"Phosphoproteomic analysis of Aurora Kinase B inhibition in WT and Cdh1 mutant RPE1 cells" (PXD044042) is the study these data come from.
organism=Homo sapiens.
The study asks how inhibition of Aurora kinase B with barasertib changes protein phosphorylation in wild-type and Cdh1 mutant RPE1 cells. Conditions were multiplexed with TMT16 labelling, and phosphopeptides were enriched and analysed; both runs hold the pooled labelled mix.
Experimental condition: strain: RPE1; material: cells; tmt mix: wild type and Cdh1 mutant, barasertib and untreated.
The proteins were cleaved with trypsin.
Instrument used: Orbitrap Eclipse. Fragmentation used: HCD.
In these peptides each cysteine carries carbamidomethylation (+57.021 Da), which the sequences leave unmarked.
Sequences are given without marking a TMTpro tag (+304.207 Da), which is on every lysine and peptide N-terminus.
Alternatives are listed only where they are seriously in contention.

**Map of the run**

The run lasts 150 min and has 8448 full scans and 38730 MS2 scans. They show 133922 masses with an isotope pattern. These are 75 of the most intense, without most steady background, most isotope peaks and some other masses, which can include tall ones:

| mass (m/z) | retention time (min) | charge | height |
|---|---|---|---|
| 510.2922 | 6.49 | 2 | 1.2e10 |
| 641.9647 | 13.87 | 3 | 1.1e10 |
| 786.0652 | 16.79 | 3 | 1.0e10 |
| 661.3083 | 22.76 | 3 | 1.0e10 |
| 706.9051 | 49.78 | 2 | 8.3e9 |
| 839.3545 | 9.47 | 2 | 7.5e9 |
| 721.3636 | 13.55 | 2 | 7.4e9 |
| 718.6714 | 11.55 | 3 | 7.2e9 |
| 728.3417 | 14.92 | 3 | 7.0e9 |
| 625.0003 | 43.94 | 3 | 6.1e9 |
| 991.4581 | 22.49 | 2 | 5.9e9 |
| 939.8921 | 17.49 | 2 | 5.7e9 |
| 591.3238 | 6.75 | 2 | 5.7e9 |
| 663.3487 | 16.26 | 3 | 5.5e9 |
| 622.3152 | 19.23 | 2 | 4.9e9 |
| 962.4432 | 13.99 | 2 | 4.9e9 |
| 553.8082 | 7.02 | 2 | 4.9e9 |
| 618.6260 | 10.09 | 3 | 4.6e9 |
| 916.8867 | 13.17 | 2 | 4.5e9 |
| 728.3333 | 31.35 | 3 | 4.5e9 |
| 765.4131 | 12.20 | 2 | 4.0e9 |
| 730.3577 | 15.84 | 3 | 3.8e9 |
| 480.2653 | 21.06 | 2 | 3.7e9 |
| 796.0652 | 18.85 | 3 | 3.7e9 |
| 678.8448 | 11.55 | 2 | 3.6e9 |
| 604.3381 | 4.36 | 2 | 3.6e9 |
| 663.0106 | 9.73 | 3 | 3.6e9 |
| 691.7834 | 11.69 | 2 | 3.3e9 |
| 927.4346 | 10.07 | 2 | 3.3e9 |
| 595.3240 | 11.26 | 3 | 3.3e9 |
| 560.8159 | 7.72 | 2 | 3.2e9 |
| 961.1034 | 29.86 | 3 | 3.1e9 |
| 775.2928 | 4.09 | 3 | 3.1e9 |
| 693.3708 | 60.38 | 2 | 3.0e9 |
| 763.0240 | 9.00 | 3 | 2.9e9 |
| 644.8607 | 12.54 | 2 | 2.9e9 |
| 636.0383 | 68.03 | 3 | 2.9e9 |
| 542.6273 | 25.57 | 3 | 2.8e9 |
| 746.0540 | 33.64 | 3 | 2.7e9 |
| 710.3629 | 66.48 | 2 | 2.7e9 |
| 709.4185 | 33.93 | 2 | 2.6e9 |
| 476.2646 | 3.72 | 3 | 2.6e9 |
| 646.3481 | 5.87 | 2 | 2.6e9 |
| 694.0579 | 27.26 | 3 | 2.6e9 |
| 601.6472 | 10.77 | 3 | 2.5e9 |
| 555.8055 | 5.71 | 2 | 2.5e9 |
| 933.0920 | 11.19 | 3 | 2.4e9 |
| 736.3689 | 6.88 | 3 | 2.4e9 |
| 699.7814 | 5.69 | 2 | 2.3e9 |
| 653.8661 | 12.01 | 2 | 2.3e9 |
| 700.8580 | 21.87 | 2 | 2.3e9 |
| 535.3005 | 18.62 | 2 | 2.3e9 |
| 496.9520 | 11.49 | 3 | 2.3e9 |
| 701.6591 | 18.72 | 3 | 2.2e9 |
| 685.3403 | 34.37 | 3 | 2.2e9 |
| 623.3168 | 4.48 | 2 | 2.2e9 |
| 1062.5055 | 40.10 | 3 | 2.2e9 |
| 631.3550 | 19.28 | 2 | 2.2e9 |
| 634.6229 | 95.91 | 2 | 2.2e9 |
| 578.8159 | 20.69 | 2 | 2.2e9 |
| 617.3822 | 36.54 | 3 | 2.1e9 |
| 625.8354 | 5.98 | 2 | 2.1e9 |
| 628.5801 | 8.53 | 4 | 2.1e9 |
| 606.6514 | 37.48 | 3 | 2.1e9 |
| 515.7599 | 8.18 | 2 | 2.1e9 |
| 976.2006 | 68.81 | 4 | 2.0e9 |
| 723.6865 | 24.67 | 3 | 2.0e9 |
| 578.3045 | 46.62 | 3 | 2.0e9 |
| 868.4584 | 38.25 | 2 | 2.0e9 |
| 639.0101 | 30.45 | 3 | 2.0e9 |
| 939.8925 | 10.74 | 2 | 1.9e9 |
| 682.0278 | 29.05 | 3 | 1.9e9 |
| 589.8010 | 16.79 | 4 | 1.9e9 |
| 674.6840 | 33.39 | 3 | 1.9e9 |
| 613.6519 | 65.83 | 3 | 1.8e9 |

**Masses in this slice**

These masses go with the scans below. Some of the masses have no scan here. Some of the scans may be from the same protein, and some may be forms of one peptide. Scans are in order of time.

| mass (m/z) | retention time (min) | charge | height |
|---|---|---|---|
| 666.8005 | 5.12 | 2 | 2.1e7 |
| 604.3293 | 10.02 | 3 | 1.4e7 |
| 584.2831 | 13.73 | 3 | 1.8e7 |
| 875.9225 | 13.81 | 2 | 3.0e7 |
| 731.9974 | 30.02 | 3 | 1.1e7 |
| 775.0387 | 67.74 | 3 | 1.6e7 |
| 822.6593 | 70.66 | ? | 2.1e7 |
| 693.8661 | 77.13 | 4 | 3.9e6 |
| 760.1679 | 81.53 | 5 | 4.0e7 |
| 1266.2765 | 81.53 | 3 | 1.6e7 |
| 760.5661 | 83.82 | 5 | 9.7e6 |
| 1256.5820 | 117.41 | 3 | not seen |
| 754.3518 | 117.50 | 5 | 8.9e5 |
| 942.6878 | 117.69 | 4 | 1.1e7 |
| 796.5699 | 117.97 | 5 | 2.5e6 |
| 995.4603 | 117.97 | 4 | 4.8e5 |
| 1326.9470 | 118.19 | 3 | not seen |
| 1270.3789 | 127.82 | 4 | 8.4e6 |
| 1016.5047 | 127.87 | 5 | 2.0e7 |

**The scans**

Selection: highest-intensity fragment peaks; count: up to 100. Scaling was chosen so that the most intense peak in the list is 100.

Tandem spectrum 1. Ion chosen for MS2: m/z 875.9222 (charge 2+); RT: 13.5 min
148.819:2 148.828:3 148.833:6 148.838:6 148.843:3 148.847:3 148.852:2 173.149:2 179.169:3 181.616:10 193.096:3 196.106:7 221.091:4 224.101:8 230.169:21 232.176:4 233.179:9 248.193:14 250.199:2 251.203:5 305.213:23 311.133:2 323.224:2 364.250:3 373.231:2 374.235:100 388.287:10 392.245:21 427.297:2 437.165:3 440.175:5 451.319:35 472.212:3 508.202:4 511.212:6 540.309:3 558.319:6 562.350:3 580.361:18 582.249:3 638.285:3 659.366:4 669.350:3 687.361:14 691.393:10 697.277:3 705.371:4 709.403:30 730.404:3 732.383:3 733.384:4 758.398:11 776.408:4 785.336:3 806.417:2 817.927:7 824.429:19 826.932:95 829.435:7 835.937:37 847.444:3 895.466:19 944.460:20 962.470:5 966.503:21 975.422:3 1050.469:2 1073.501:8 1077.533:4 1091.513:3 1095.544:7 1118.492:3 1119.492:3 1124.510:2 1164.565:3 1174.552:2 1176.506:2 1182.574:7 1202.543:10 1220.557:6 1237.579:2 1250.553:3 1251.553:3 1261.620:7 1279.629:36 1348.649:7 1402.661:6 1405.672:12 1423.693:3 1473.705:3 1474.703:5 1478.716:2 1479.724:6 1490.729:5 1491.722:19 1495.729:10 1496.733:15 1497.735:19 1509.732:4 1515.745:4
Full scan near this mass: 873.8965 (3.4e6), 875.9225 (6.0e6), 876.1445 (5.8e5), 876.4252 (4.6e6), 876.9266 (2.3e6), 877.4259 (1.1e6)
Assigned peaks:
m/z 826.932: precursor-H3PO4++
m/z 1279.629: y(9)
m/z 451.319: y(1)
m/z 709.403: y(3)
m/z 305.213: intact tag
m/z 966.503: y(6)
m/z 944.460: b(7)-H3PO4
m/z 824.429: y(4)
m/z 895.466: y(5)
m/z 580.361: y(2)
m/z 687.361: b(4)-H3PO4
m/z 758.398: b(5)-H3PO4
m/z 1202.543: b(9)-H3PO4
m/z 691.393: y(3)-H2O
m/z 1073.501: b(8)-H3PO4
m/z 829.435: b(6)-H3PO4
m/z 1095.544: y(7)
m/z 1261.620: y(9)-H2O
m/z 1182.574: y(8)
m/z 558.319: b(3)-H3PO4
m/z 1077.533: y(7)-H2O
m/z 472.212: b(1)
m/z 562.350: y(2)-H2O
m/z 638.285: b(3)-H2O
m/z 1164.565: y(8)-H2O
m/z 785.336: b(4)
m/z 806.417: y(4)-H2O
Matches: {"S[Phospho]PSEAADEEK": 0.99}

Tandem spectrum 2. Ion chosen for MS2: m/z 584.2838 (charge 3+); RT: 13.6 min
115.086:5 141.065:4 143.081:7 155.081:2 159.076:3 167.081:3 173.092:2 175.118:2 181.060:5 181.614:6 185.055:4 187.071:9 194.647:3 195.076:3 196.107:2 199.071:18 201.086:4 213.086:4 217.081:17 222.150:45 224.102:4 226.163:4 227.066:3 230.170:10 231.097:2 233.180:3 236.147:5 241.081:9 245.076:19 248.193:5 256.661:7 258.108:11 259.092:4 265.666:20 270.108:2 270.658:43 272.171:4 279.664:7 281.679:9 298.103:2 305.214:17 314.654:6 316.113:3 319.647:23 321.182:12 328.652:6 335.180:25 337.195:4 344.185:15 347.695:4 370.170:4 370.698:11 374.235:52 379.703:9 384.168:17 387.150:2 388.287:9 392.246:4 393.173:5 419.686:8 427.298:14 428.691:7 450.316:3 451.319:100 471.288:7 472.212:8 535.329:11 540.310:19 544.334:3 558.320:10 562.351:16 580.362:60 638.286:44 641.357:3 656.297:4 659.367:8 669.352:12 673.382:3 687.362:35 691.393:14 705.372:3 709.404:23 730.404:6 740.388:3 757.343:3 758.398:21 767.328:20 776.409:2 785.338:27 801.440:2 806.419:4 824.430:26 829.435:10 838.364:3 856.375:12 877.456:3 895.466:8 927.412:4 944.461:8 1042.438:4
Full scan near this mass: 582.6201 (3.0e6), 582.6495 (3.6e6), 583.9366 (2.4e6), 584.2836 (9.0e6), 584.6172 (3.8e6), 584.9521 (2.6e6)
Same neutral mass as scan 1, in a different charge state and at about the same time. The peaks in common include scan 1's b(1), b(4), y(1), y(2), y(3), y(4) and y(5).
Assigned peaks:
m/z 451.319: y(1)
m/z 580.362: y(2)
m/z 638.286: b(3)-H2O
m/z 687.362: b(4)-H3PO4
m/z 785.338: b(4)
m/z 824.430: y(4)
m/z 709.404: y(3)
m/z 758.398: b(5)-H3PO4
m/z 767.328: b(4)-H2O
m/z 245.076: DE internal
m/z 199.071: SE-H2O internal
m/z 305.214: intact tag
m/z 217.081: SE internal
m/z 562.351: y(2)-H2O
m/z 691.393: y(3)-H2O
m/z 856.375: b(5)
m/z 258.108: AAD internal
m/z 829.435: b(6)-H3PO4
m/z 558.320: b(3)-H3PO4
m/z 281.679: y(2)-H2O++
m/z 241.081: EE-H2O internal
m/z 187.071: AD internal
m/z 944.461: b(7)-H3PO4
m/z 472.212: b(1)
m/z 895.466: y(5)
m/z 471.288: b(2)-H3PO4
m/z 143.081: AA internal
m/z 115.086: AA-CO internal
m/z 806.419: y(4)-H2O
m/z 201.086: EA internal
m/z 259.092: EE internal
m/z 927.412: b(6)
m/z 226.163: y(1)++
m/z 656.297: b(3)
m/z 1042.438: b(7)
m/z 159.076: AD-CO internal
m/z 757.343: a(4)
m/z 316.113: ADE internal
m/z 227.066: DE-H2O internal
m/z 838.364: b(5)-H2O
m/z 877.456: y(5)-H2O
m/z 298.103: ADE-H2O internal
m/z 231.097: EE-CO internal
m/z 173.092: EA-CO internal
m/z 387.150: EAAD internal
Matches: {"S[Phospho]PSEAADEEK": 0.99}

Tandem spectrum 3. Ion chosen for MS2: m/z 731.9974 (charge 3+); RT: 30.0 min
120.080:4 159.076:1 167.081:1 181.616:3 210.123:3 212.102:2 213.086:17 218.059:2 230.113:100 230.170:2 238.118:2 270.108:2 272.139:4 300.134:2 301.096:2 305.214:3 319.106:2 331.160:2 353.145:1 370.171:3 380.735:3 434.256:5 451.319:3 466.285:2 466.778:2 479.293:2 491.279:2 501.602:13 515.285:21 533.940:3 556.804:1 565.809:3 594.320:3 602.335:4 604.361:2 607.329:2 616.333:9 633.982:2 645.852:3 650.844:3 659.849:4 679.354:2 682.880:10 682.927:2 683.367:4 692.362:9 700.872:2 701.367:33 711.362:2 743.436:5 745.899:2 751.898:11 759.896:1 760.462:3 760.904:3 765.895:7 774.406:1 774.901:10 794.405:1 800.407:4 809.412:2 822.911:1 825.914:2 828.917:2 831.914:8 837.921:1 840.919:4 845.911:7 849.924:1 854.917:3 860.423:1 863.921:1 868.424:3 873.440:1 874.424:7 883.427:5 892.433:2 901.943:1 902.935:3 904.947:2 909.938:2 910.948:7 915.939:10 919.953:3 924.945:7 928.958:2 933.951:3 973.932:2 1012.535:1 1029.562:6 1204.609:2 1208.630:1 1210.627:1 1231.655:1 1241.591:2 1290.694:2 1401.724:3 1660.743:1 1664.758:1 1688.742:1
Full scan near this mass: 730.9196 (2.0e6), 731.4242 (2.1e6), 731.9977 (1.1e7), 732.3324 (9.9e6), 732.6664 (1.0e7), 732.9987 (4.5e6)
Assigned peaks:
m/z 230.113: y(2)
m/z 701.367: b(11)-H3PO4++
m/z 515.285: b(7)++
m/z 213.086: y(2)-NH3
m/z 774.901: b(12)-H3PO4++
m/z 616.333: b(9)++
m/z 1029.562: b(7)
m/z 743.436: b(4)-NH3
m/z 883.427: b(14)-H3PO4++
m/z 434.256: b(1)
m/z 659.849: b(10)++
m/z 120.080: immonium F
m/z 370.171: y(4)-H2O
m/z 1401.724: b(11)-H3PO4
m/z 760.462: b(4)
m/z 565.809: b(8)++
m/z 650.844: b(10)-H2O++
m/z 933.951: b(15)-H3PO4++
m/z 854.917: b(13)-H3PO4++
m/z 380.735: b(4)++
m/z 305.214: intact tag
m/z 301.096: CGT-H2O internal
m/z 331.160: y(3)
m/z 604.361: b(3)
m/z 270.108: PGD internal
m/z 607.329: b(9)-H2O++
m/z 212.102: y(2)-H2O
m/z 319.106: CGT internal
m/z 218.059: CG internal
m/z 973.932: b(15)-H2O++
m/z 491.279: b(2)
m/z 556.804: b(8)-H2O++
m/z 1231.655: b(9)
m/z 159.076: GT internal
m/z 1012.535: b(7)-NH3
Matches: {"EGLRPGDTTST[Phospho]FCGTPN": 0.50, "EGLRPGDTTS[Phospho]TFCGTPN": 0.40}

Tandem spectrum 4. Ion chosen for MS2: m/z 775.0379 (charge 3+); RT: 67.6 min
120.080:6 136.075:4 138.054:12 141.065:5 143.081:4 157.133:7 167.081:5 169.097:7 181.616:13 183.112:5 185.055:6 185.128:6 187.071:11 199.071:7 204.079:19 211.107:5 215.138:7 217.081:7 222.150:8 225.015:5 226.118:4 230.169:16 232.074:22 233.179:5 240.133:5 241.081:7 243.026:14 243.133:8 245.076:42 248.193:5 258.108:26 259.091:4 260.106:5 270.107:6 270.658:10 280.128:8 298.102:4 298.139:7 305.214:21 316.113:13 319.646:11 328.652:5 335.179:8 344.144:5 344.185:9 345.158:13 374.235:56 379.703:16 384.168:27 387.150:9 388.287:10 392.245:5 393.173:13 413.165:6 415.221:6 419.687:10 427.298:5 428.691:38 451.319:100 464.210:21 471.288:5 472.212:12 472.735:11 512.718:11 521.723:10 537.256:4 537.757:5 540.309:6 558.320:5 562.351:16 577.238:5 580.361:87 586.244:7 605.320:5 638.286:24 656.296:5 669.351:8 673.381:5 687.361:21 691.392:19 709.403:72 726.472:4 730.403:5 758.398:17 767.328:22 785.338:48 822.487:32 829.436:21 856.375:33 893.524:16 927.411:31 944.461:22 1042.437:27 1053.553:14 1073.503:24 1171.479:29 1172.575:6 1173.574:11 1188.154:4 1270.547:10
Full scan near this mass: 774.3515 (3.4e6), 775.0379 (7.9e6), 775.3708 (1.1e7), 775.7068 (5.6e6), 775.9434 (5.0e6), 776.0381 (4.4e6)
Assigned peaks:
m/z 451.319: y(1)
m/z 580.361: y(2)
m/z 709.403: y(3)
m/z 785.338: b(4)
m/z 245.076: DE internal
m/z 856.375: b(5)
m/z 822.487: y(4)
m/z 927.411: b(6)
m/z 1171.479: b(8)
m/z 1042.437: b(7)
m/z 258.108: AAD internal
m/z 638.286: b(3)-H2O
m/z 1073.503: b(8)-H3PO4
m/z 944.461: b(7)-H3PO4
m/z 232.074: CA internal
m/z 767.328: b(4)-H2O
m/z 305.214: intact tag
m/z 829.436: b(6)-H3PO4
m/z 687.361: b(4)-H3PO4
m/z 204.079: CA-CO internal
m/z 691.392: y(3)-H2O
m/z 758.398: b(5)-H3PO4
m/z 893.524: y(5)
m/z 562.351: y(2)-H2O
m/z 1053.553: y(6)
m/z 345.158: CAL internal
m/z 316.113: ADE internal
m/z 472.212: b(1)
m/z 187.071: AD internal
m/z 1270.547: b(9)
m/z 387.150: EAAD internal
m/z 243.133: LE internal
m/z 217.081: SE internal
m/z 199.071: SE-H2O internal
m/z 215.138: LE-CO internal
m/z 157.133: AL-CO internal
m/z 241.081: EE-H2O internal
m/z 1172.575: b(9)-H3PO4
m/z 185.128: AL internal
m/z 558.320: b(3)-H3PO4
m/z 260.106: VC internal
m/z 471.288: b(2)-H3PO4
m/z 656.296: b(3)
m/z 344.144: DEV internal
m/z 298.102: ADE-H2O internal
m/z 259.091: EE internal
m/z 143.081: AA internal
Matches: {"S[Phospho]PSEAADEVCALEEK": 0.99}

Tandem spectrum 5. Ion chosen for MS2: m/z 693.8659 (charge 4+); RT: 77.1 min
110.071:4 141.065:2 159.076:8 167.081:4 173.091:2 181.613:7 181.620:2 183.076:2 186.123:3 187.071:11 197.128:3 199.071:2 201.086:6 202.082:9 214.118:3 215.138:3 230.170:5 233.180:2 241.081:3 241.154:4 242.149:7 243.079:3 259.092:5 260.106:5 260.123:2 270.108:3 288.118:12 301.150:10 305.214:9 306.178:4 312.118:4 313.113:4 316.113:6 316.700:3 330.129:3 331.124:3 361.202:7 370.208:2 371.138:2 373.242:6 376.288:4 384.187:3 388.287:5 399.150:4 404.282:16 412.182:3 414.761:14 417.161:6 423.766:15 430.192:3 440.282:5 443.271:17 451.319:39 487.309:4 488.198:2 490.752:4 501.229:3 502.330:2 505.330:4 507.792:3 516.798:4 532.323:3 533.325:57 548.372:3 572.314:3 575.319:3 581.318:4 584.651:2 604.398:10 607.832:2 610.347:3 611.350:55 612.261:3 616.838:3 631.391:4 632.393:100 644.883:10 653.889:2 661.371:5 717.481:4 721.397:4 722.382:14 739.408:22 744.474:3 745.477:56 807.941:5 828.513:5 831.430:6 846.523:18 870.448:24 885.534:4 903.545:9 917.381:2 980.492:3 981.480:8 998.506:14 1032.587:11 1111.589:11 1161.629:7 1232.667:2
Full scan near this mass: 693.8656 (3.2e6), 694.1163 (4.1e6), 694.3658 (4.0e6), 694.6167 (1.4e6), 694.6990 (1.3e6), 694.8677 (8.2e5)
Assigned peaks:
m/z 632.393: b(3)
m/z 533.325: b(2)
m/z 745.477: b(4)
m/z 611.350: y(2)
m/z 451.319: y(1)
m/z 870.448: y(4)
m/z 739.408: y(3)
m/z 846.523: b(5)
m/z 404.282: b(1)
m/z 998.506: y(5)
m/z 722.382: y(3)-NH3
m/z 288.118: TGE internal
m/z 187.071: GE internal
m/z 1111.589: y(6)
m/z 1032.587: b(7)
m/z 604.398: a(3)
m/z 301.150: SNV internal
m/z 903.545: b(6)
m/z 305.214: intact tag
m/z 202.082: SN internal
m/z 159.076: TG internal
m/z 981.480: y(5)-NH3
m/z 242.149: LQ internal
m/z 1161.629: b(8)
m/z 201.086: EA internal
m/z 316.113: GEE internal
m/z 417.161: TGEE internal
m/z 259.092: EE internal
m/z 260.106: QM internal
m/z 828.513: b(5)-H2O
m/z 313.113: ESN-H2O internal
m/z 721.397: y(3)-H2O
m/z 306.178: y(2)++
m/z 376.288: a(1)
m/z 885.534: b(6)-H2O
m/z 505.330: a(2)
m/z 717.481: a(4)
m/z 312.118: EEA-H2O internal
m/z 430.192: ESNV internal
m/z 214.118: NV internal
m/z 197.128: IT-H2O internal
m/z 241.081: EE-H2O internal
m/z 331.124: ESN internal
m/z 270.108: TGE-H2O internal
m/z 330.129: EEA internal
m/z 186.123: NV-CO internal
m/z 215.138: IT internal
m/z 141.065: TG-H2O internal
m/z 183.076: EA-H2O internal
m/z 370.208: y(3)++
m/z 1232.667: b(9)
m/z 173.091: EA-CO internal
Matches: {"VEVITGEEAESNVLQMQCK": 0.99}

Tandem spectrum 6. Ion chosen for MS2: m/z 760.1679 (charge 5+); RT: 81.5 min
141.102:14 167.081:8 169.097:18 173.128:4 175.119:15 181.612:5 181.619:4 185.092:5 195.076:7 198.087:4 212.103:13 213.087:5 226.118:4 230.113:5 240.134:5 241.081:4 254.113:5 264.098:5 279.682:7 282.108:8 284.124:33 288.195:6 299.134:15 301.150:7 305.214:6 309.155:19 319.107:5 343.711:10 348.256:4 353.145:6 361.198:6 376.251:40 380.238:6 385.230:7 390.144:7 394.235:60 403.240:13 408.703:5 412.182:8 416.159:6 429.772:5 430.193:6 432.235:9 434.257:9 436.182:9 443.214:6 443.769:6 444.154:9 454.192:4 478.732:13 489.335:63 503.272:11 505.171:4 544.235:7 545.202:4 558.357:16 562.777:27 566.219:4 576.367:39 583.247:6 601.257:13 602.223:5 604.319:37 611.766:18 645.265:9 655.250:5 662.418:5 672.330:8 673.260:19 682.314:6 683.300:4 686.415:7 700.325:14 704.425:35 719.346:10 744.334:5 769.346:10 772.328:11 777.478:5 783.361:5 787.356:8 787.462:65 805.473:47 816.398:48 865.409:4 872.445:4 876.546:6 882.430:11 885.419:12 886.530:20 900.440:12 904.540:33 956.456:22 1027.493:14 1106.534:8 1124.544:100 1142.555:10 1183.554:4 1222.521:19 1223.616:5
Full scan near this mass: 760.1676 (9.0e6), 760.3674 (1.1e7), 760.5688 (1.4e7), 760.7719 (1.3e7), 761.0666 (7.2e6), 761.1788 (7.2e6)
Assigned peaks:
m/z 1124.544: y(11)-H3PO4
m/z 787.462: b(5)-H2O
m/z 489.335: b(2)
m/z 816.398: y(7)
m/z 805.473: b(5)
m/z 376.251: b(1)
m/z 576.367: b(3)
m/z 604.319: y(5)
m/z 704.425: b(4)
m/z 284.124: PAD internal
m/z 904.540: b(6)
m/z 562.777: y(11)-H3PO4++
m/z 956.456: y(9)-H3PO4
m/z 886.530: b(6)-H2O
m/z 1222.521: y(11)
m/z 611.766: y(11)++
m/z 169.097: PA internal
m/z 558.357: b(3)-H2O
m/z 175.119: y(1)
m/z 141.102: PA-CO internal
m/z 1027.493: y(10)-H3PO4
m/z 478.732: y(9)-H3PO4++
m/z 212.103: QT-H2O internal
m/z 885.419: y(8)-H3PO4
m/z 503.272: y(4)
m/z 719.346: y(6)
m/z 444.154: PADC internal
m/z 432.235: y(3)
m/z 167.081: PS-H2O internal
m/z 390.144: CTGA internal
m/z 686.415: b(4)-H2O
m/z 544.235: PSSGTN internal
m/z 361.198: y(2)
m/z 443.214: y(8)-H3PO4++
m/z 305.214: intact tag
m/z 876.546: a(6)
m/z 430.193: PSSGT internal
m/z 408.703: y(7)++
m/z 240.134: PAA internal
m/z 230.113: QT internal
m/z 602.223: PADCTG internal
m/z 1223.616: y(12)-H3PO4
m/z 777.478: a(5)
m/z 319.107: CTG internal
m/z 185.092: PS internal
m/z 213.087: PD internal
m/z 348.256: a(1)
m/z 1183.554: y(24)-H3PO4++
m/z 545.202: PADCT internal
Matches: {"ALSQTVPSSGTNGVSLPADCTGAVPAAS[Phospho]PDTAAWR": 0.99}

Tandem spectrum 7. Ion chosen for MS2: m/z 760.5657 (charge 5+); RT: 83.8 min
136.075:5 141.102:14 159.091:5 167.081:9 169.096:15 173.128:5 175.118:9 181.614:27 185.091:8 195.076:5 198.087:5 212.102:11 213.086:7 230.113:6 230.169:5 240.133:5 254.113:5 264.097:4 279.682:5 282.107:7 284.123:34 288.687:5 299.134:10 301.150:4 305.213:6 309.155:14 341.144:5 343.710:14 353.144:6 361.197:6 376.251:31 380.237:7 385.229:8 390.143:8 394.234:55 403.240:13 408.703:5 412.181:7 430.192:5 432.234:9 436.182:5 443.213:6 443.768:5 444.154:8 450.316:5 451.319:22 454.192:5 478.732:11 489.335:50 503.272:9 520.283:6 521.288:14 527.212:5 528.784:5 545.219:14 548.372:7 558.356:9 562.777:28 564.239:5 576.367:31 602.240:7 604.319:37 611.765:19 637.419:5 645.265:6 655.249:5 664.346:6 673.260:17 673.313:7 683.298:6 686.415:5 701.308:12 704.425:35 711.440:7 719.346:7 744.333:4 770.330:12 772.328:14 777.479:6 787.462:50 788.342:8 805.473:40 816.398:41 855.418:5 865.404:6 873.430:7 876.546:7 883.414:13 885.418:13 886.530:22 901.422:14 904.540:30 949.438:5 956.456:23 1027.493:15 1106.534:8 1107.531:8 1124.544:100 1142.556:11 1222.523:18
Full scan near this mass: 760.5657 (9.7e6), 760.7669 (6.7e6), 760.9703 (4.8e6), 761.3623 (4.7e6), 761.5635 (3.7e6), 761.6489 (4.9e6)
Assigned peaks:
m/z 1124.544: y(11)-H3PO4
m/z 787.462: b(5)-H2O
m/z 489.335: b(2)
m/z 816.398: y(7)
m/z 805.473: b(5)
m/z 604.319: y(5)
m/z 704.425: b(4)
m/z 284.123: PAD internal
m/z 376.251: b(1)
m/z 576.367: b(3)
m/z 904.540: b(6)
m/z 562.777: y(11)-H3PO4++
m/z 956.456: y(9)-H3PO4
m/z 886.530: b(6)-H2O
m/z 611.765: y(11)++
m/z 1222.523: y(11)
m/z 169.096: PA internal
m/z 1027.493: y(10)-H3PO4
m/z 141.102: PA-CO internal
m/z 545.219: PSSGTN[Deamidated] internal
m/z 885.418: y(8)-H3PO4
m/z 478.732: y(9)-H3PO4++
m/z 212.102: QT-H2O internal
m/z 167.081: PS-H2O internal
m/z 558.356: b(3)-H2O
m/z 503.272: y(4)
m/z 432.234: y(3)
m/z 175.118: y(1)
m/z 185.091: PS internal
m/z 444.154: PADC internal
m/z 390.143: CTGA internal
m/z 876.546: a(6)
m/z 213.086: PD internal
m/z 548.372: a(3)
m/z 719.346: y(6)
m/z 361.197: y(2)
m/z 230.113: QT internal
m/z 443.213: y(8)-H3PO4++
m/z 777.479: a(5)
m/z 305.213: intact tag
m/z 240.133: PAA internal
m/z 408.703: y(7)++
m/z 430.192: PSSGT internal
m/z 686.415: b(4)-H2O
m/z 159.091: immonium W
Matches: {"ALSQTVPSSGTN[Deamidated]GVSLPADCTGAVPAAS[Phospho]PDTAAWR at M+1": 0.60, "ALSQTVPSSGTNGVSLPADCTGAVPAAS[Phospho]PDTAAWR at M+2": 0.30}

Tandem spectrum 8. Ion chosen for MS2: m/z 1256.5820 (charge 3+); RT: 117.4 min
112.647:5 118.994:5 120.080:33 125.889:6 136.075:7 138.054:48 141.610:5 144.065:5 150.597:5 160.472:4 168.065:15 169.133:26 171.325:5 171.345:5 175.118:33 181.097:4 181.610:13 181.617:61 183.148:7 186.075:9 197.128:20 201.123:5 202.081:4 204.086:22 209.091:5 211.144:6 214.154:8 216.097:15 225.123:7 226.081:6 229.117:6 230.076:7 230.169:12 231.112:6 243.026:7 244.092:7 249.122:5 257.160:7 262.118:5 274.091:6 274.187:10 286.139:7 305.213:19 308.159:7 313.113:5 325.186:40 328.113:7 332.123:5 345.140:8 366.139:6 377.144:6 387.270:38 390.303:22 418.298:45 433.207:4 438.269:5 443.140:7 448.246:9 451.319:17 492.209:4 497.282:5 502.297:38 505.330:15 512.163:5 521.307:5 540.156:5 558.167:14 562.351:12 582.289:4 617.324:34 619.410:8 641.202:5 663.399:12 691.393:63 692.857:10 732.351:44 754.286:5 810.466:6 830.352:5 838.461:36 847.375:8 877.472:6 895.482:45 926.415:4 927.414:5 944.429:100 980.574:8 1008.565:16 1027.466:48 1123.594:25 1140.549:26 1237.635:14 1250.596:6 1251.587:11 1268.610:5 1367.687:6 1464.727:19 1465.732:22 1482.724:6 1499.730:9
Assigned peaks:
m/z 944.429: y(8)
m/z 691.393: b(4)
m/z 1027.466: y(17)++
m/z 895.482: b(6)
m/z 418.298: b(1)
m/z 732.351: y(6)
m/z 325.186: PVQ internal
m/z 387.270: y(3)
m/z 502.297: y(4)
m/z 838.461: b(5)
m/z 617.324: y(5)
m/z 120.080: immonium F
m/z 175.118: y(1)
m/z 169.133: PV-CO internal
m/z 1140.549: y(10)-H3PO4
m/z 1123.594: b(8)
m/z 1465.732: y(13)-H3PO4 iso1
m/z 390.303: a(1)
m/z 197.128: PV internal
m/z 1464.727: y(13)-H3PO4
m/z 305.213: intact tag
m/z 1008.565: b(7)
m/z 505.330: b(2)
m/z 216.097: SQ internal
m/z 1237.635: b(9)
m/z 558.167: PDDDD internal
m/z 663.399: a(4)
m/z 562.351: b(3)
m/z 274.187: y(2)
m/z 1499.730: b(11)
m/z 980.574: a(7)
m/z 345.140: TNE internal
m/z 847.375: y(7)
m/z 257.160: y(2)-NH3
m/z 286.139: GLD internal
m/z 244.092: NE internal
m/z 443.140: PDDD internal
m/z 328.113: PDD internal
m/z 230.076: DN internal
m/z 226.081: NE-H2O internal
m/z 377.144: DNF internal
m/z 229.117: LD internal
m/z 1367.687: b(10)-NH3
m/z 231.112: FT-H2O internal
m/z 810.466: a(5)
m/z 877.472: b(6)-H2O
m/z 830.352: y(7)-NH3
m/z 201.123: LD-CO internal
m/z 927.414: y(8)-H2O iso1
m/z 262.118: NF internal
m/z 438.269: PVQL internal
m/z 249.122: FT internal
m/z 1268.610: y(11)-H3PO4
m/z 202.081: DN-CO internal
m/z 433.207: FGLD internal
m/z 492.209: FTNE internal
m/z 926.415: y(8)-H2O
Matches: {"ISGEFGLDNFDSQFTNEPVQLT[Phospho]PDDDDIVR": 0.99}

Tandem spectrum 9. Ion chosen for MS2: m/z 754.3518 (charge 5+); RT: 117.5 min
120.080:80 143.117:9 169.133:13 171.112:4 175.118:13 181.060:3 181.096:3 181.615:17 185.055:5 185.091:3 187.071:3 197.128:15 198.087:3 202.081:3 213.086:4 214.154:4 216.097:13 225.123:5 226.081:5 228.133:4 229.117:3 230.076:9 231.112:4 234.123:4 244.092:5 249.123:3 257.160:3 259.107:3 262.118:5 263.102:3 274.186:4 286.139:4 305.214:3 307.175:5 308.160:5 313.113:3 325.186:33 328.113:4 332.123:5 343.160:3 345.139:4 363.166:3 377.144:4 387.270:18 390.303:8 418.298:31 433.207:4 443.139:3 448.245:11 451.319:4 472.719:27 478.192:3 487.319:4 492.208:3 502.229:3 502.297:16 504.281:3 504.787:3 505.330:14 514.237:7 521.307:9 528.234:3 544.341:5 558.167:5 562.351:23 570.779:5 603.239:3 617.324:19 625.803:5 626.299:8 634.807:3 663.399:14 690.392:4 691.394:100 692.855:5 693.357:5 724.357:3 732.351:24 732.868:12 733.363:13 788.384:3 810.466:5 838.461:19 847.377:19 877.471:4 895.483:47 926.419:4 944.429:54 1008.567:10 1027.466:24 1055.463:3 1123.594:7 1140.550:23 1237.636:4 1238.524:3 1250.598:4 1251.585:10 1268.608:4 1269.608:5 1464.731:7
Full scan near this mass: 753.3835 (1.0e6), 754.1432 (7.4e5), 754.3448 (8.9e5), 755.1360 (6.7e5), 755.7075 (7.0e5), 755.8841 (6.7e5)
Same neutral mass as scan 8, in a different charge state and at about the same time. Recurring here: that scan's y(2), y(3), y(4), y(5), y(6), y(7), y(8) and y(17)++.
Assigned peaks:
m/z 691.394: b(4)
m/z 120.080: immonium F
m/z 944.429: y(8)
m/z 895.483: b(6)
m/z 325.186: PVQ internal
m/z 418.298: b(1)
m/z 472.719: y(8)++
m/z 1027.466: y(17)++
m/z 732.351: y(6)
m/z 1140.550: y(10)-H3PO4
m/z 562.351: b(3)
m/z 847.377: y(7)
m/z 838.461: b(5)
m/z 617.324: y(5)
m/z 387.270: y(3)
m/z 502.297: y(4)
m/z 197.128: PV internal
m/z 663.399: a(4)
m/z 505.330: b(2)
m/z 169.133: PV-CO internal
m/z 175.118: y(1)
m/z 216.097: SQ internal
m/z 732.868: y(13)-H3PO4++
m/z 1008.567: b(7)
m/z 230.076: DN internal
m/z 143.117: GL-CO internal
m/z 390.303: a(1)
m/z 1464.731: y(13)-H3PO4
m/z 1123.594: b(8)
m/z 514.237: y(9)-H3PO4++
m/z 570.779: y(10)-H3PO4++
m/z 1269.608: y(11)-H3PO4 iso1
m/z 244.092: NE internal
m/z 226.081: NE-H2O internal
m/z 262.118: NF internal
m/z 558.167: PDDDD internal
m/z 544.341: b(3)-H2O
m/z 810.466: a(5)
m/z 231.112: FT-H2O internal
m/z 377.144: DNF internal
m/z 286.139: GLD internal
m/z 877.471: b(6)-H2O
m/z 213.086: PD internal
m/z 345.139: TNE internal
m/z 433.207: FGLD internal
m/z 234.123: NF-CO internal
m/z 487.319: b(2)-H2O
m/z 1237.636: b(9)
m/z 1268.608: y(11)-H3PO4
m/z 171.112: GL internal
m/z 926.419: y(8)-H2O
m/z 328.113: PDD internal
m/z 228.133: VQ internal
m/z 274.186: y(2)
m/z 305.214: intact tag
m/z 363.166: SQF internal
m/z 202.081: DN-CO internal
m/z 478.192: FDSQ internal
m/z 249.123: FT internal
m/z 492.208: FTNE internal
m/z 257.160: y(2)-NH3
m/z 229.117: LD internal
m/z 187.071: GE internal
m/z 1238.524: y(10)
m/z 634.807: y(11)-H3PO4++
m/z 185.091: PD-CO internal
m/z 263.102: FD internal
m/z 198.087: SQ-H2O internal
m/z 443.139: PDDD internal
m/z 343.160: LDN internal
Matches: {"ISGEFGLDNFDSQFTNEPVQLT[Phospho]PDDDDIVR": 0.99}

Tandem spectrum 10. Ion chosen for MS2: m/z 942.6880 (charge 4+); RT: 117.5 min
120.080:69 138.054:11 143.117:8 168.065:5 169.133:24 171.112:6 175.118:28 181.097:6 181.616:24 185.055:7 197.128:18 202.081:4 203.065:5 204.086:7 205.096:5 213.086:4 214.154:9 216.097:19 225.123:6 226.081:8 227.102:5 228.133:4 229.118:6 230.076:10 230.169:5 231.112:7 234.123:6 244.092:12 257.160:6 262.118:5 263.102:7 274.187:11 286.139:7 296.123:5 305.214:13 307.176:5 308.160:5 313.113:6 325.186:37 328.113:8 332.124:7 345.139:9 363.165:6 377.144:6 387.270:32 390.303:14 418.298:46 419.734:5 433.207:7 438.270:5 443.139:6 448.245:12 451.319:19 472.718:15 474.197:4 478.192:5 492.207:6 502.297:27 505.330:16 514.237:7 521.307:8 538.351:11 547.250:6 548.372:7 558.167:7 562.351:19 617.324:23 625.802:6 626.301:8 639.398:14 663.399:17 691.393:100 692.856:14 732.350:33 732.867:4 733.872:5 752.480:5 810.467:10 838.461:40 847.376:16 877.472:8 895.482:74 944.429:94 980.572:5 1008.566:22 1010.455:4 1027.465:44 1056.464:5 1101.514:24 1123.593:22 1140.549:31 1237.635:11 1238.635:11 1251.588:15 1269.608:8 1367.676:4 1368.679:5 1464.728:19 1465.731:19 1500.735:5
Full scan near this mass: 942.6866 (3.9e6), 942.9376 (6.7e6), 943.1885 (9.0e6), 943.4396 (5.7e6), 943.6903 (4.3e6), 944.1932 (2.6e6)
The same neutral mass as scan 9, in a different charge state and at about the same time. Shared peaks include that scan's y(3), y(4), y(5), y(6), y(7), y(8), y(8)++ and y(17)++.
Assigned peaks:
m/z 691.393: b(4)
m/z 944.429: y(8)
m/z 895.482: b(6)
m/z 120.080: immonium F
m/z 418.298: b(1)
m/z 1027.465: y(17)++
m/z 838.461: b(5)
m/z 325.186: PVQ internal
m/z 732.350: y(6)
m/z 387.270: y(3)
m/z 1140.549: y(10)-H3PO4
m/z 175.118: y(1)
m/z 502.297: y(4)
m/z 169.133: PV-CO internal
m/z 617.324: y(5)
m/z 1123.593: b(8)
m/z 1008.566: b(7)
m/z 1465.731: y(13)-H3PO4 iso1
m/z 562.351: b(3)
m/z 1464.728: y(13)-H3PO4
m/z 216.097: SQ internal
m/z 197.128: PV internal
m/z 663.399: a(4)
m/z 847.376: y(7)
m/z 505.330: b(2)
m/z 472.718: y(8)++
m/z 390.303: a(1)
m/z 305.214: intact tag
m/z 244.092: NE internal
m/z 1238.635: b(9) iso1
m/z 1237.635: b(9)
m/z 274.187: y(2)
m/z 810.467: a(5)
m/z 230.076: DN internal
m/z 345.139: TNE internal
m/z 143.117: GL-CO internal
m/z 226.081: NE-H2O internal
m/z 877.472: b(6)-H2O
m/z 328.113: PDD internal
m/z 185.055: DS-H2O internal
m/z 286.139: GLD internal
m/z 433.207: FGLD internal
m/z 558.167: PDDDD internal
m/z 263.102: FD internal
m/z 514.237: y(9)-H3PO4++
m/z 171.112: GL internal
m/z 363.165: SQF internal
m/z 229.118: LD internal
m/z 257.160: y(2)-NH3
m/z 377.144: DNF internal
m/z 443.139: PDDD internal
m/z 492.207: FTNE internal
m/z 234.123: NF-CO internal
m/z 205.096: FG internal
m/z 227.102: EP internal
m/z 980.572: a(7)
m/z 478.192: FDSQ internal
m/z 262.118: NF internal
m/z 438.270: PVQL internal
m/z 1368.679: b(10)-NH3 iso1
m/z 203.065: DS internal
m/z 213.086: PD internal
m/z 228.133: VQ internal
m/z 732.867: y(13)-H3PO4++
m/z 202.081: DN-CO internal
m/z 1367.676: b(10)-NH3
Matches: {"ISGEFGLDNFDSQFTNEPVQLT[Phospho]PDDDDIVR": 0.99}

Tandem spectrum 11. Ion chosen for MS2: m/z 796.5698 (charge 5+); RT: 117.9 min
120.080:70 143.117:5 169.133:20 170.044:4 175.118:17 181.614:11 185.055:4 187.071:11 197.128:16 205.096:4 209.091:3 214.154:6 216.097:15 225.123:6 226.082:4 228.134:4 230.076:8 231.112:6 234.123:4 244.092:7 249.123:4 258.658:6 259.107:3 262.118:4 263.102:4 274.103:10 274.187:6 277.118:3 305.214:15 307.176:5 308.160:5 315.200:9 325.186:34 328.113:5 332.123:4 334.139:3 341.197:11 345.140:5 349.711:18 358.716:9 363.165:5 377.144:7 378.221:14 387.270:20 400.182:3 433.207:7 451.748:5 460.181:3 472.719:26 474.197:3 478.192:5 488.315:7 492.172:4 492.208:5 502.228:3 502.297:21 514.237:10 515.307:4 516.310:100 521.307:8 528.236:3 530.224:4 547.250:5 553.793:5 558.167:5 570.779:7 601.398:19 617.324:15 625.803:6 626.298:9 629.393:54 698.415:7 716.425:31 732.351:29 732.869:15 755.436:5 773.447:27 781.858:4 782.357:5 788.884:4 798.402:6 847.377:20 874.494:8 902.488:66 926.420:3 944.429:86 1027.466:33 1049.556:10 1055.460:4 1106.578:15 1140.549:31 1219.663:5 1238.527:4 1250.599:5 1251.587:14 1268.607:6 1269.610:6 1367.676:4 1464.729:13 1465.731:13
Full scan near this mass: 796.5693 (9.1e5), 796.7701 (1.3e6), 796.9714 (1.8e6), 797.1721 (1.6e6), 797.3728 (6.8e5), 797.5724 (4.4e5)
Relative to scan 8, the neutral mass is about 211.09 Da heavier. The peaks in common include that scan's y(2), y(3), y(4), y(5), y(6), y(7), y(8) and y(17)++. Moved by the same mass: scan 8's b(1) to 629.393 (b(3) here), b(2) to 716.425 (b(4) here), b(3) to 773.447 (b(5) here), b(4) to 902.488 (b(6) here), b(5) to 1049.556 (b(7) here).
Assigned peaks:
m/z 516.310: b(2)
m/z 944.429: y(8)
m/z 120.080: immonium F
m/z 902.488: b(6)
m/z 629.393: b(3)
m/z 325.186: PVQ internal
m/z 1027.466: y(17)++
m/z 1140.549: y(10)-H3PO4
m/z 716.425: b(4)
m/z 732.351: y(6)
m/z 773.447: b(5)
m/z 472.719: y(8)++
m/z 502.297: y(4)
m/z 847.377: y(7)
m/z 169.133: PV-CO internal
m/z 387.270: y(3)
m/z 601.398: a(3)
m/z 175.118: y(1)
m/z 197.128: PV internal
m/z 1106.578: b(8)
m/z 732.869: y(13)-H3PO4++
m/z 617.324: y(5)
m/z 305.214: intact tag
m/z 216.097: SQ internal
m/z 1465.731: y(13)-H3PO4 iso1
m/z 1464.729: y(13)-H3PO4
m/z 187.071: GE internal
m/z 1049.556: b(7)
m/z 514.237: y(9)-H3PO4++
m/z 274.103: SGE internal
m/z 230.076: DN internal
m/z 874.494: a(6)
m/z 488.315: a(2)
m/z 570.779: y(10)-H3PO4++
m/z 433.207: FGLD internal
m/z 244.092: NE internal
m/z 377.144: DNF internal
m/z 698.415: b(4)-H2O
m/z 274.187: y(2)
m/z 231.112: FT-H2O internal
m/z 1269.610: y(11)-H3PO4 iso1
m/z 1268.607: y(11)-H3PO4
m/z 755.436: b(5)-H2O
m/z 478.192: FDSQ internal
m/z 1219.663: b(9)
m/z 328.113: PDD internal
m/z 558.167: PDDDD internal
m/z 363.165: SQF internal
m/z 492.208: FTNE internal
m/z 782.357: y(13)++ iso1
m/z 345.140: TNE internal
m/z 228.134: NI internal
m/z 263.102: FD internal
m/z 492.172: DNFD internal
m/z 1367.676: y(12)-H3PO4
m/z 226.082: NE-H2O internal
m/z 781.858: y(13)++
m/z 1238.527: y(10)
m/z 249.123: FT internal
m/z 234.123: NF-CO internal
m/z 262.118: NF internal
m/z 205.096: FG internal
m/z 277.118: EF internal
m/z 259.107: EF-H2O internal
m/z 926.420: y(8)-H2O
m/z 400.182: GLDN internal
m/z 334.139: GEF internal
Matches: {"PNISGEFGLDNFDSQFTNEPVQLT[Phospho]PDDDDIVR": 0.99}

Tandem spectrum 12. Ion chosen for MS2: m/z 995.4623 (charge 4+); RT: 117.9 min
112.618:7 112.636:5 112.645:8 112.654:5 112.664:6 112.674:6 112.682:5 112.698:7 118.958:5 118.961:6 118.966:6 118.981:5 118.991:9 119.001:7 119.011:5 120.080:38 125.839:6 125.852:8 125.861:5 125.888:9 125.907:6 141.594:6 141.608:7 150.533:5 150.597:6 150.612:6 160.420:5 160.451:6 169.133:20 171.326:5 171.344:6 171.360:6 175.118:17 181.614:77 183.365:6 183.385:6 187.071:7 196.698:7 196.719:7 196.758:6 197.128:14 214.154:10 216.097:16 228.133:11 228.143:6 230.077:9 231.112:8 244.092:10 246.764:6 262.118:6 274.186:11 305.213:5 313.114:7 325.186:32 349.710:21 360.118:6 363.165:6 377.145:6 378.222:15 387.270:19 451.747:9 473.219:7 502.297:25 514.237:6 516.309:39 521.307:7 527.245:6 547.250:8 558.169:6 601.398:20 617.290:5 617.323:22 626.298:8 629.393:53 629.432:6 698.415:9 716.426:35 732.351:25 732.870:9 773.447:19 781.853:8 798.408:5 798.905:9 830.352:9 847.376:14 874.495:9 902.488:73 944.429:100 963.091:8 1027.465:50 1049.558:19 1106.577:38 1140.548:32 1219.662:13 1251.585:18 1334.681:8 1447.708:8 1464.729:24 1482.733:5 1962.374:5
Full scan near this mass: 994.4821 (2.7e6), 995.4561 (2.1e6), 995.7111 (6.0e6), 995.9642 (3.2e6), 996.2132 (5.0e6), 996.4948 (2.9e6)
Same neutral mass as scan 11, at another charge and at about the same time. The peaks in common include scan 11's y(3), y(4), y(5), y(6), y(7), y(8), y(13)++ and y(17)++.
Assigned peaks:
m/z 944.429: y(8)
m/z 902.488: b(6)
m/z 629.393: b(3)
m/z 1027.465: y(17)++
m/z 516.309: b(2)
m/z 120.080: immonium F
m/z 1106.577: b(8)
m/z 716.426: b(4)
m/z 325.186: PVQ internal
m/z 1140.548: y(10)-H3PO4
m/z 732.351: y(6)
m/z 502.297: y(4)
m/z 1464.729: y(13)-H3PO4
m/z 617.323: y(5)
m/z 601.398: a(3)
m/z 169.133: PV-CO internal
m/z 773.447: b(5)
m/z 387.270: y(3)
m/z 1049.558: b(7)
m/z 175.118: y(1)
m/z 216.097: SQ internal
m/z 197.128: PV internal
m/z 847.376: y(7)
m/z 1219.662: b(9)
m/z 274.186: y(2)
m/z 228.133: NI internal
m/z 244.092: NE internal
m/z 230.077: DN internal
m/z 830.352: y(7)-NH3
m/z 698.415: b(4)-H2O
m/z 874.495: a(6)
m/z 732.870: y(13)-H3PO4++
m/z 1334.681: b(10)
m/z 781.853: y(13)++
m/z 187.071: GE internal
m/z 377.145: DNF internal
m/z 514.237: y(9)-H3PO4++
m/z 262.118: NF internal
m/z 558.169: PDDDD internal
m/z 363.165: SQF internal
m/z 305.213: intact tag
Matches: {"PNISGEFGLDNFDSQFTNEPVQLT[Phospho]PDDDDIVR": 0.99}

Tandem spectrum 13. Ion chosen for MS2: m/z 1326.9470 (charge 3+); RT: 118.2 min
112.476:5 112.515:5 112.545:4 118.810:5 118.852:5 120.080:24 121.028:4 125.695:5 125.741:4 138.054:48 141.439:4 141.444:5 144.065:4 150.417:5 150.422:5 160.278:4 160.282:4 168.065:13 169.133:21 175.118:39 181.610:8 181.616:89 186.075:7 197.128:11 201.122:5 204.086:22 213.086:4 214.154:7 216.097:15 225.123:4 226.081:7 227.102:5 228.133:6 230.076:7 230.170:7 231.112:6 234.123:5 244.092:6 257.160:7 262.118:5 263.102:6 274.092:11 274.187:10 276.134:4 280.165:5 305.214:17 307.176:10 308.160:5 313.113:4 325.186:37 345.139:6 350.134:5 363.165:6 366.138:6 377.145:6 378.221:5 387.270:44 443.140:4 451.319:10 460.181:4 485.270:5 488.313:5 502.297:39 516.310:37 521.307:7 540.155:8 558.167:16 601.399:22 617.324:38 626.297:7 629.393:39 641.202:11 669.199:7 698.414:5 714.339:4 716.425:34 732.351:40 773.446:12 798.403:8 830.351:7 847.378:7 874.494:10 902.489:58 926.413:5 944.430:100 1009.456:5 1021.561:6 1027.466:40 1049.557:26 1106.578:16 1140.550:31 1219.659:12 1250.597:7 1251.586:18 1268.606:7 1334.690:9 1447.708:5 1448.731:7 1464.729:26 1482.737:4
Same neutral mass as scan 12, at another charge and at about the same time. Recurring here: that scan's y(2), y(3), y(4), y(5), y(6), y(7), y(8) and y(17)++.
Assigned peaks:
m/z 944.430: y(8)
m/z 902.489: b(6)
m/z 387.270: y(3)
m/z 1027.466: y(17)++
m/z 732.351: y(6)
m/z 629.393: b(3)
m/z 175.118: y(1)
m/z 502.297: y(4)
m/z 617.324: y(5)
m/z 516.310: b(2)
m/z 325.186: PVQ internal
m/z 716.425: b(4)
m/z 1140.550: y(10)-H3PO4
m/z 1464.729: y(13)-H3PO4
m/z 1049.557: b(7)
m/z 120.080: immonium F
m/z 601.399: a(3)
m/z 169.133: PV-CO internal
m/z 305.214: intact tag
m/z 1106.578: b(8)
m/z 558.167: PDDDD internal
m/z 216.097: SQ internal
m/z 1219.659: b(9)
m/z 773.446: b(5)
m/z 197.128: PV internal
m/z 874.494: a(6)
m/z 274.187: y(2)
m/z 1334.690: b(10)
m/z 830.351: y(7)-NH3
m/z 1448.731: b(11)
m/z 257.160: y(2)-NH3
m/z 1268.606: y(11)-H3PO4
m/z 226.081: NE-H2O internal
m/z 230.076: DN internal
m/z 847.378: y(7)
m/z 228.133: NI internal
m/z 1021.561: a(7)
m/z 345.139: TNE internal
m/z 244.092: NE internal
m/z 263.102: FD internal
m/z 377.145: DNF internal
m/z 363.165: SQF internal
m/z 262.118: NF internal
m/z 698.414: b(4)-H2O
m/z 485.270: y(4)-NH3
m/z 926.413: y(8)-H2O
m/z 350.134: FDS internal
m/z 488.313: a(2)
m/z 201.122: IS internal
m/z 227.102: EP internal
m/z 234.123: NF-CO internal
m/z 276.134: QF internal
m/z 714.339: y(6)-H2O
m/z 443.140: PDDD internal
m/z 213.086: PD internal
Matches: {"PNISGEFGLDNFDSQFTNEPVQLT[Phospho]PDDDDIVR": 0.98}

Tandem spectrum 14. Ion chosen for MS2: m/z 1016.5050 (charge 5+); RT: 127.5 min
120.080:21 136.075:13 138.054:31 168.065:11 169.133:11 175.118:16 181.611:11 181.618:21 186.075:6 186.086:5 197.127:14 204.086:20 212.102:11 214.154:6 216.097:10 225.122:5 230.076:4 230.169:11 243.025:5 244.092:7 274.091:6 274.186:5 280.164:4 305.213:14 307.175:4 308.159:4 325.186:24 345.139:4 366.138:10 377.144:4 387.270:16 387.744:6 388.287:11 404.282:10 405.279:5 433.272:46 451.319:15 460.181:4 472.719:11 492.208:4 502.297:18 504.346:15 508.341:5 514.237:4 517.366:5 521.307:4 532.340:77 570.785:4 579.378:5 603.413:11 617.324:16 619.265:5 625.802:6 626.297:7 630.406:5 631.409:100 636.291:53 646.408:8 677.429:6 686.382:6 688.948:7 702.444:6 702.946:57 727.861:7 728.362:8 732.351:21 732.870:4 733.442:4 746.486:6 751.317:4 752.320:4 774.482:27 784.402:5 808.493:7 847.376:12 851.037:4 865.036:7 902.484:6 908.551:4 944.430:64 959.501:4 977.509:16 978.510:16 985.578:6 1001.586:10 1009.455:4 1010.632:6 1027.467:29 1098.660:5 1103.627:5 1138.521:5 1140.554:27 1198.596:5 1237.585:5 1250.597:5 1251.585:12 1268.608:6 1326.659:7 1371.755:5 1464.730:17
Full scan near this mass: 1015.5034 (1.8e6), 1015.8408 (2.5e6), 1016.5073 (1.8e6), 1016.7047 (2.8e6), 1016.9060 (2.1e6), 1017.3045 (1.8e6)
Relative to scan 12, the neutral mass is about 1099.67 Da heavier. Recurring here: that scan's y(2), y(3), y(4), y(5), y(6), y(7), y(8) and y(17)++.
Assigned peaks:
m/z 631.409: b(3)
m/z 532.340: b(2)
m/z 944.430: y(8)
m/z 702.946: b(7)++
m/z 433.272: b(1)
m/z 1027.467: y(17)++
m/z 1140.554: y(10)-H3PO4
m/z 774.482: PPFK internal
m/z 325.186: PNI internal
m/z 120.080: immonium F
m/z 732.351: y(6)
m/z 502.297: y(4)
m/z 1464.730: y(13)-H3PO4
m/z 175.118: y(1)
m/z 387.270: y(3)
m/z 617.324: y(5)
m/z 504.346: a(2)
m/z 197.127: VP internal
m/z 305.213: intact tag
m/z 847.376: y(7)
m/z 603.413: a(3)
m/z 169.133: VP-CO internal
m/z 472.719: y(8)++
m/z 212.102: PN internal
m/z 1001.586: b(13)++
m/z 216.097: SQ internal
m/z 808.493: b(9)++
m/z 244.092: NE internal
m/z 865.036: b(10)++
m/z 985.578: PPFKPN internal
m/z 1268.608: y(11)-H3PO4
m/z 677.429: PFK internal
m/z 274.186: y(2)
m/z 1103.627: b(15)++
m/z 405.279: a(1)
m/z 377.144: DNF internal
m/z 908.551: b(11)++
m/z 732.870: y(13)-H3PO4++
m/z 230.076: DN internal
m/z 345.139: TNE internal
m/z 514.237: y(9)-H3PO4++
m/z 492.208: FTNE internal
Matches: {"QVVPPFKPNISGEFGLDNFDSQFTNEPVQLT[Phospho]PDDDDIVR": 0.99}

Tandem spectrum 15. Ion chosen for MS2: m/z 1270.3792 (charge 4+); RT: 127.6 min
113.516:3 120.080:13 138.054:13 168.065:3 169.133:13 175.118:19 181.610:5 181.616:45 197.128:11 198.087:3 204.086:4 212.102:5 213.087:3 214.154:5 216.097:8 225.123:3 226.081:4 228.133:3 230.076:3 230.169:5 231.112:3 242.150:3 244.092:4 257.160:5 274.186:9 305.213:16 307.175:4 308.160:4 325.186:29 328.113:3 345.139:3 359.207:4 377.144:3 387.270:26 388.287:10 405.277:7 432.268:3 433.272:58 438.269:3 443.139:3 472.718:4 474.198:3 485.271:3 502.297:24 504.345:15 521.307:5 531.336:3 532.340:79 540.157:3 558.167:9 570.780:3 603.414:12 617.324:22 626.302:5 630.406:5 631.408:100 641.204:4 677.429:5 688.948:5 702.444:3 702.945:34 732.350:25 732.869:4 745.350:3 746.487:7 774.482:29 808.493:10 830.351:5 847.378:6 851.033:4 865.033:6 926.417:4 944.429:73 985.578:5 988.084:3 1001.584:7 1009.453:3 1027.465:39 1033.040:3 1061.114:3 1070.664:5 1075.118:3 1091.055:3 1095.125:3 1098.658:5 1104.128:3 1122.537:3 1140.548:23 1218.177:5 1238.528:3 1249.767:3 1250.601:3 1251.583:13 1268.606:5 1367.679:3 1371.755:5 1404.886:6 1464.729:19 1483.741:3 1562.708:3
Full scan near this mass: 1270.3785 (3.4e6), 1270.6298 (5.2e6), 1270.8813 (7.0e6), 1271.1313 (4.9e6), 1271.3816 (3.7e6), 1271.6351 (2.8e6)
The same neutral mass as scan 14, in a different charge state and at about the same time. Shared peaks include scan 14's y(3), y(4), y(5), y(6), y(7), y(8), y(8)++ and y(17)++.
Assigned peaks:
m/z 631.408: b(3)
m/z 532.340: b(2)
m/z 944.429: y(8)
m/z 433.272: b(1)
m/z 1027.465: y(17)++
m/z 702.945: b(7)++
m/z 325.186: PNI internal
m/z 774.482: PPFK internal
m/z 387.270: y(3)
m/z 732.350: y(6)
m/z 502.297: y(4)
m/z 1140.548: y(10)-H3PO4
m/z 617.324: y(5)
m/z 1464.729: y(13)-H3PO4
m/z 175.118: y(1)
m/z 305.213: intact tag
m/z 504.345: a(2)
m/z 169.133: VP-CO internal
m/z 120.080: immonium F
m/z 603.414: a(3)
m/z 197.128: VP internal
m/z 808.493: b(9)++
m/z 274.186: y(2)
m/z 558.167: PDDDD internal
m/z 216.097: SQ internal
m/z 405.277: a(1)
m/z 1001.584: b(13)++
m/z 847.378: y(7)
m/z 1404.886: b(7)
m/z 865.033: b(10)++
m/z 257.160: y(2)-NH3
m/z 985.578: PPFKPN internal
m/z 830.351: y(7)-NH3
m/z 212.102: PN internal
m/z 1268.606: y(11)-H3PO4
m/z 677.429: PFK internal
m/z 214.154: QL-CO internal
m/z 926.417: y(8)-H2O
m/z 732.869: y(13)-H3PO4++
m/z 226.081: NE-H2O internal
m/z 472.718: y(8)++
m/z 244.092: NE internal
m/z 230.076: DN internal
m/z 242.150: QL internal
m/z 377.144: DNF internal
m/z 1075.118: b(14)++
m/z 345.139: TNE internal
m/z 1562.708: y(13)
m/z 443.139: PDDD internal
m/z 438.269: PVQL internal
m/z 198.087: SQ-H2O internal
m/z 1238.528: y(10)
m/z 1367.679: y(12)-H3PO4
m/z 328.113: PDD internal
m/z 485.271: y(4)-NH3
m/z 570.780: y(10)-H3PO4++
m/z 228.133: NI internal
m/z 213.087: PD internal
Matches: {"QVVPPFKPNISGEFGLDNFDSQFTNEPVQLT[Phospho]PDDDDIVR": 0.99}

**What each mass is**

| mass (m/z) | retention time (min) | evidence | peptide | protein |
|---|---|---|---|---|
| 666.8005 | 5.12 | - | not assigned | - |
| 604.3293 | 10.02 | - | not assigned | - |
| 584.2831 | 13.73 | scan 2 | S[Phospho]PSEAADEEK | a variant or close relative of RANBP3 |
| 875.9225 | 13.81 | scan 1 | S[Phospho]PSEAADEEK | a variant or close relative of RANBP3 |
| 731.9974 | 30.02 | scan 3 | EGLRPGDTTST[Phospho]FCGTPN (site uncertain) | PRKCI |
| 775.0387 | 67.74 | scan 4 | S[Phospho]PSEAADEVCALEEK | RANBP3 |
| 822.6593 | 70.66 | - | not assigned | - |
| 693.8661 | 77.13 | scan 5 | VEVITGEEAESNVLQMQCK | RANBP3 |
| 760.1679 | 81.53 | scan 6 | ALSQTVPSSGTNGVSLPADCTGAVPAAS[Phospho]PDTAAWR | RANBP3 |
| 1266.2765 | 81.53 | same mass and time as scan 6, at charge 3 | ALSQTVPSSGTNGVSLPADCTGAVPAAS[Phospho]PDTAAWR | RANBP3 |
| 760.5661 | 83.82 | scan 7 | ALSQTVPSSGTN[Deamidated]GVSLPADCTGAVPAAS[Phospho]PDTAAWR at M+1 (uncertain) | RANBP3 |
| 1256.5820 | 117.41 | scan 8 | ISGEFGLDNFDSQFTNEPVQLT[Phospho]PDDDDIVR | PRKCI |
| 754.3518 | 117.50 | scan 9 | ISGEFGLDNFDSQFTNEPVQLT[Phospho]PDDDDIVR | PRKCI |
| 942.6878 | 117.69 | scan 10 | ISGEFGLDNFDSQFTNEPVQLT[Phospho]PDDDDIVR | PRKCI |
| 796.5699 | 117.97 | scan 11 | PNISGEFGLDNFDSQFTNEPVQLT[Phospho]PDDDDIVR | PRKCI |
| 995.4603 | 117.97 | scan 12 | PNISGEFGLDNFDSQFTNEPVQLT[Phospho]PDDDDIVR | PRKCI |
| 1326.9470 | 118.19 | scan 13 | PNISGEFGLDNFDSQFTNEPVQLT[Phospho]PDDDDIVR | PRKCI |
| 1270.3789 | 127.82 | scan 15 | QVVPPFKPNISGEFGLDNFDSQFTNEPVQLT[Phospho]PDDDDIVR | PRKCI |
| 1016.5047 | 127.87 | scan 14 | QVVPPFKPNISGEFGLDNFDSQFTNEPVQLT[Phospho]PDDDDIVR | PRKCI |

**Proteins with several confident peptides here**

- Scans 1, 2, 4, 5, 6 and 7: 4 peptides of Ran-binding protein 3 (RANBP3, Q9H6Z4) or of its close relatives.
- Scans 3, 8, 9, 10, 11, 12, 13, 14 and 15: 4 peptides of Protein kinase C iota type (PRKCI, P41743). These scans cover residues 402-418 and 534-572 of its 596 residues.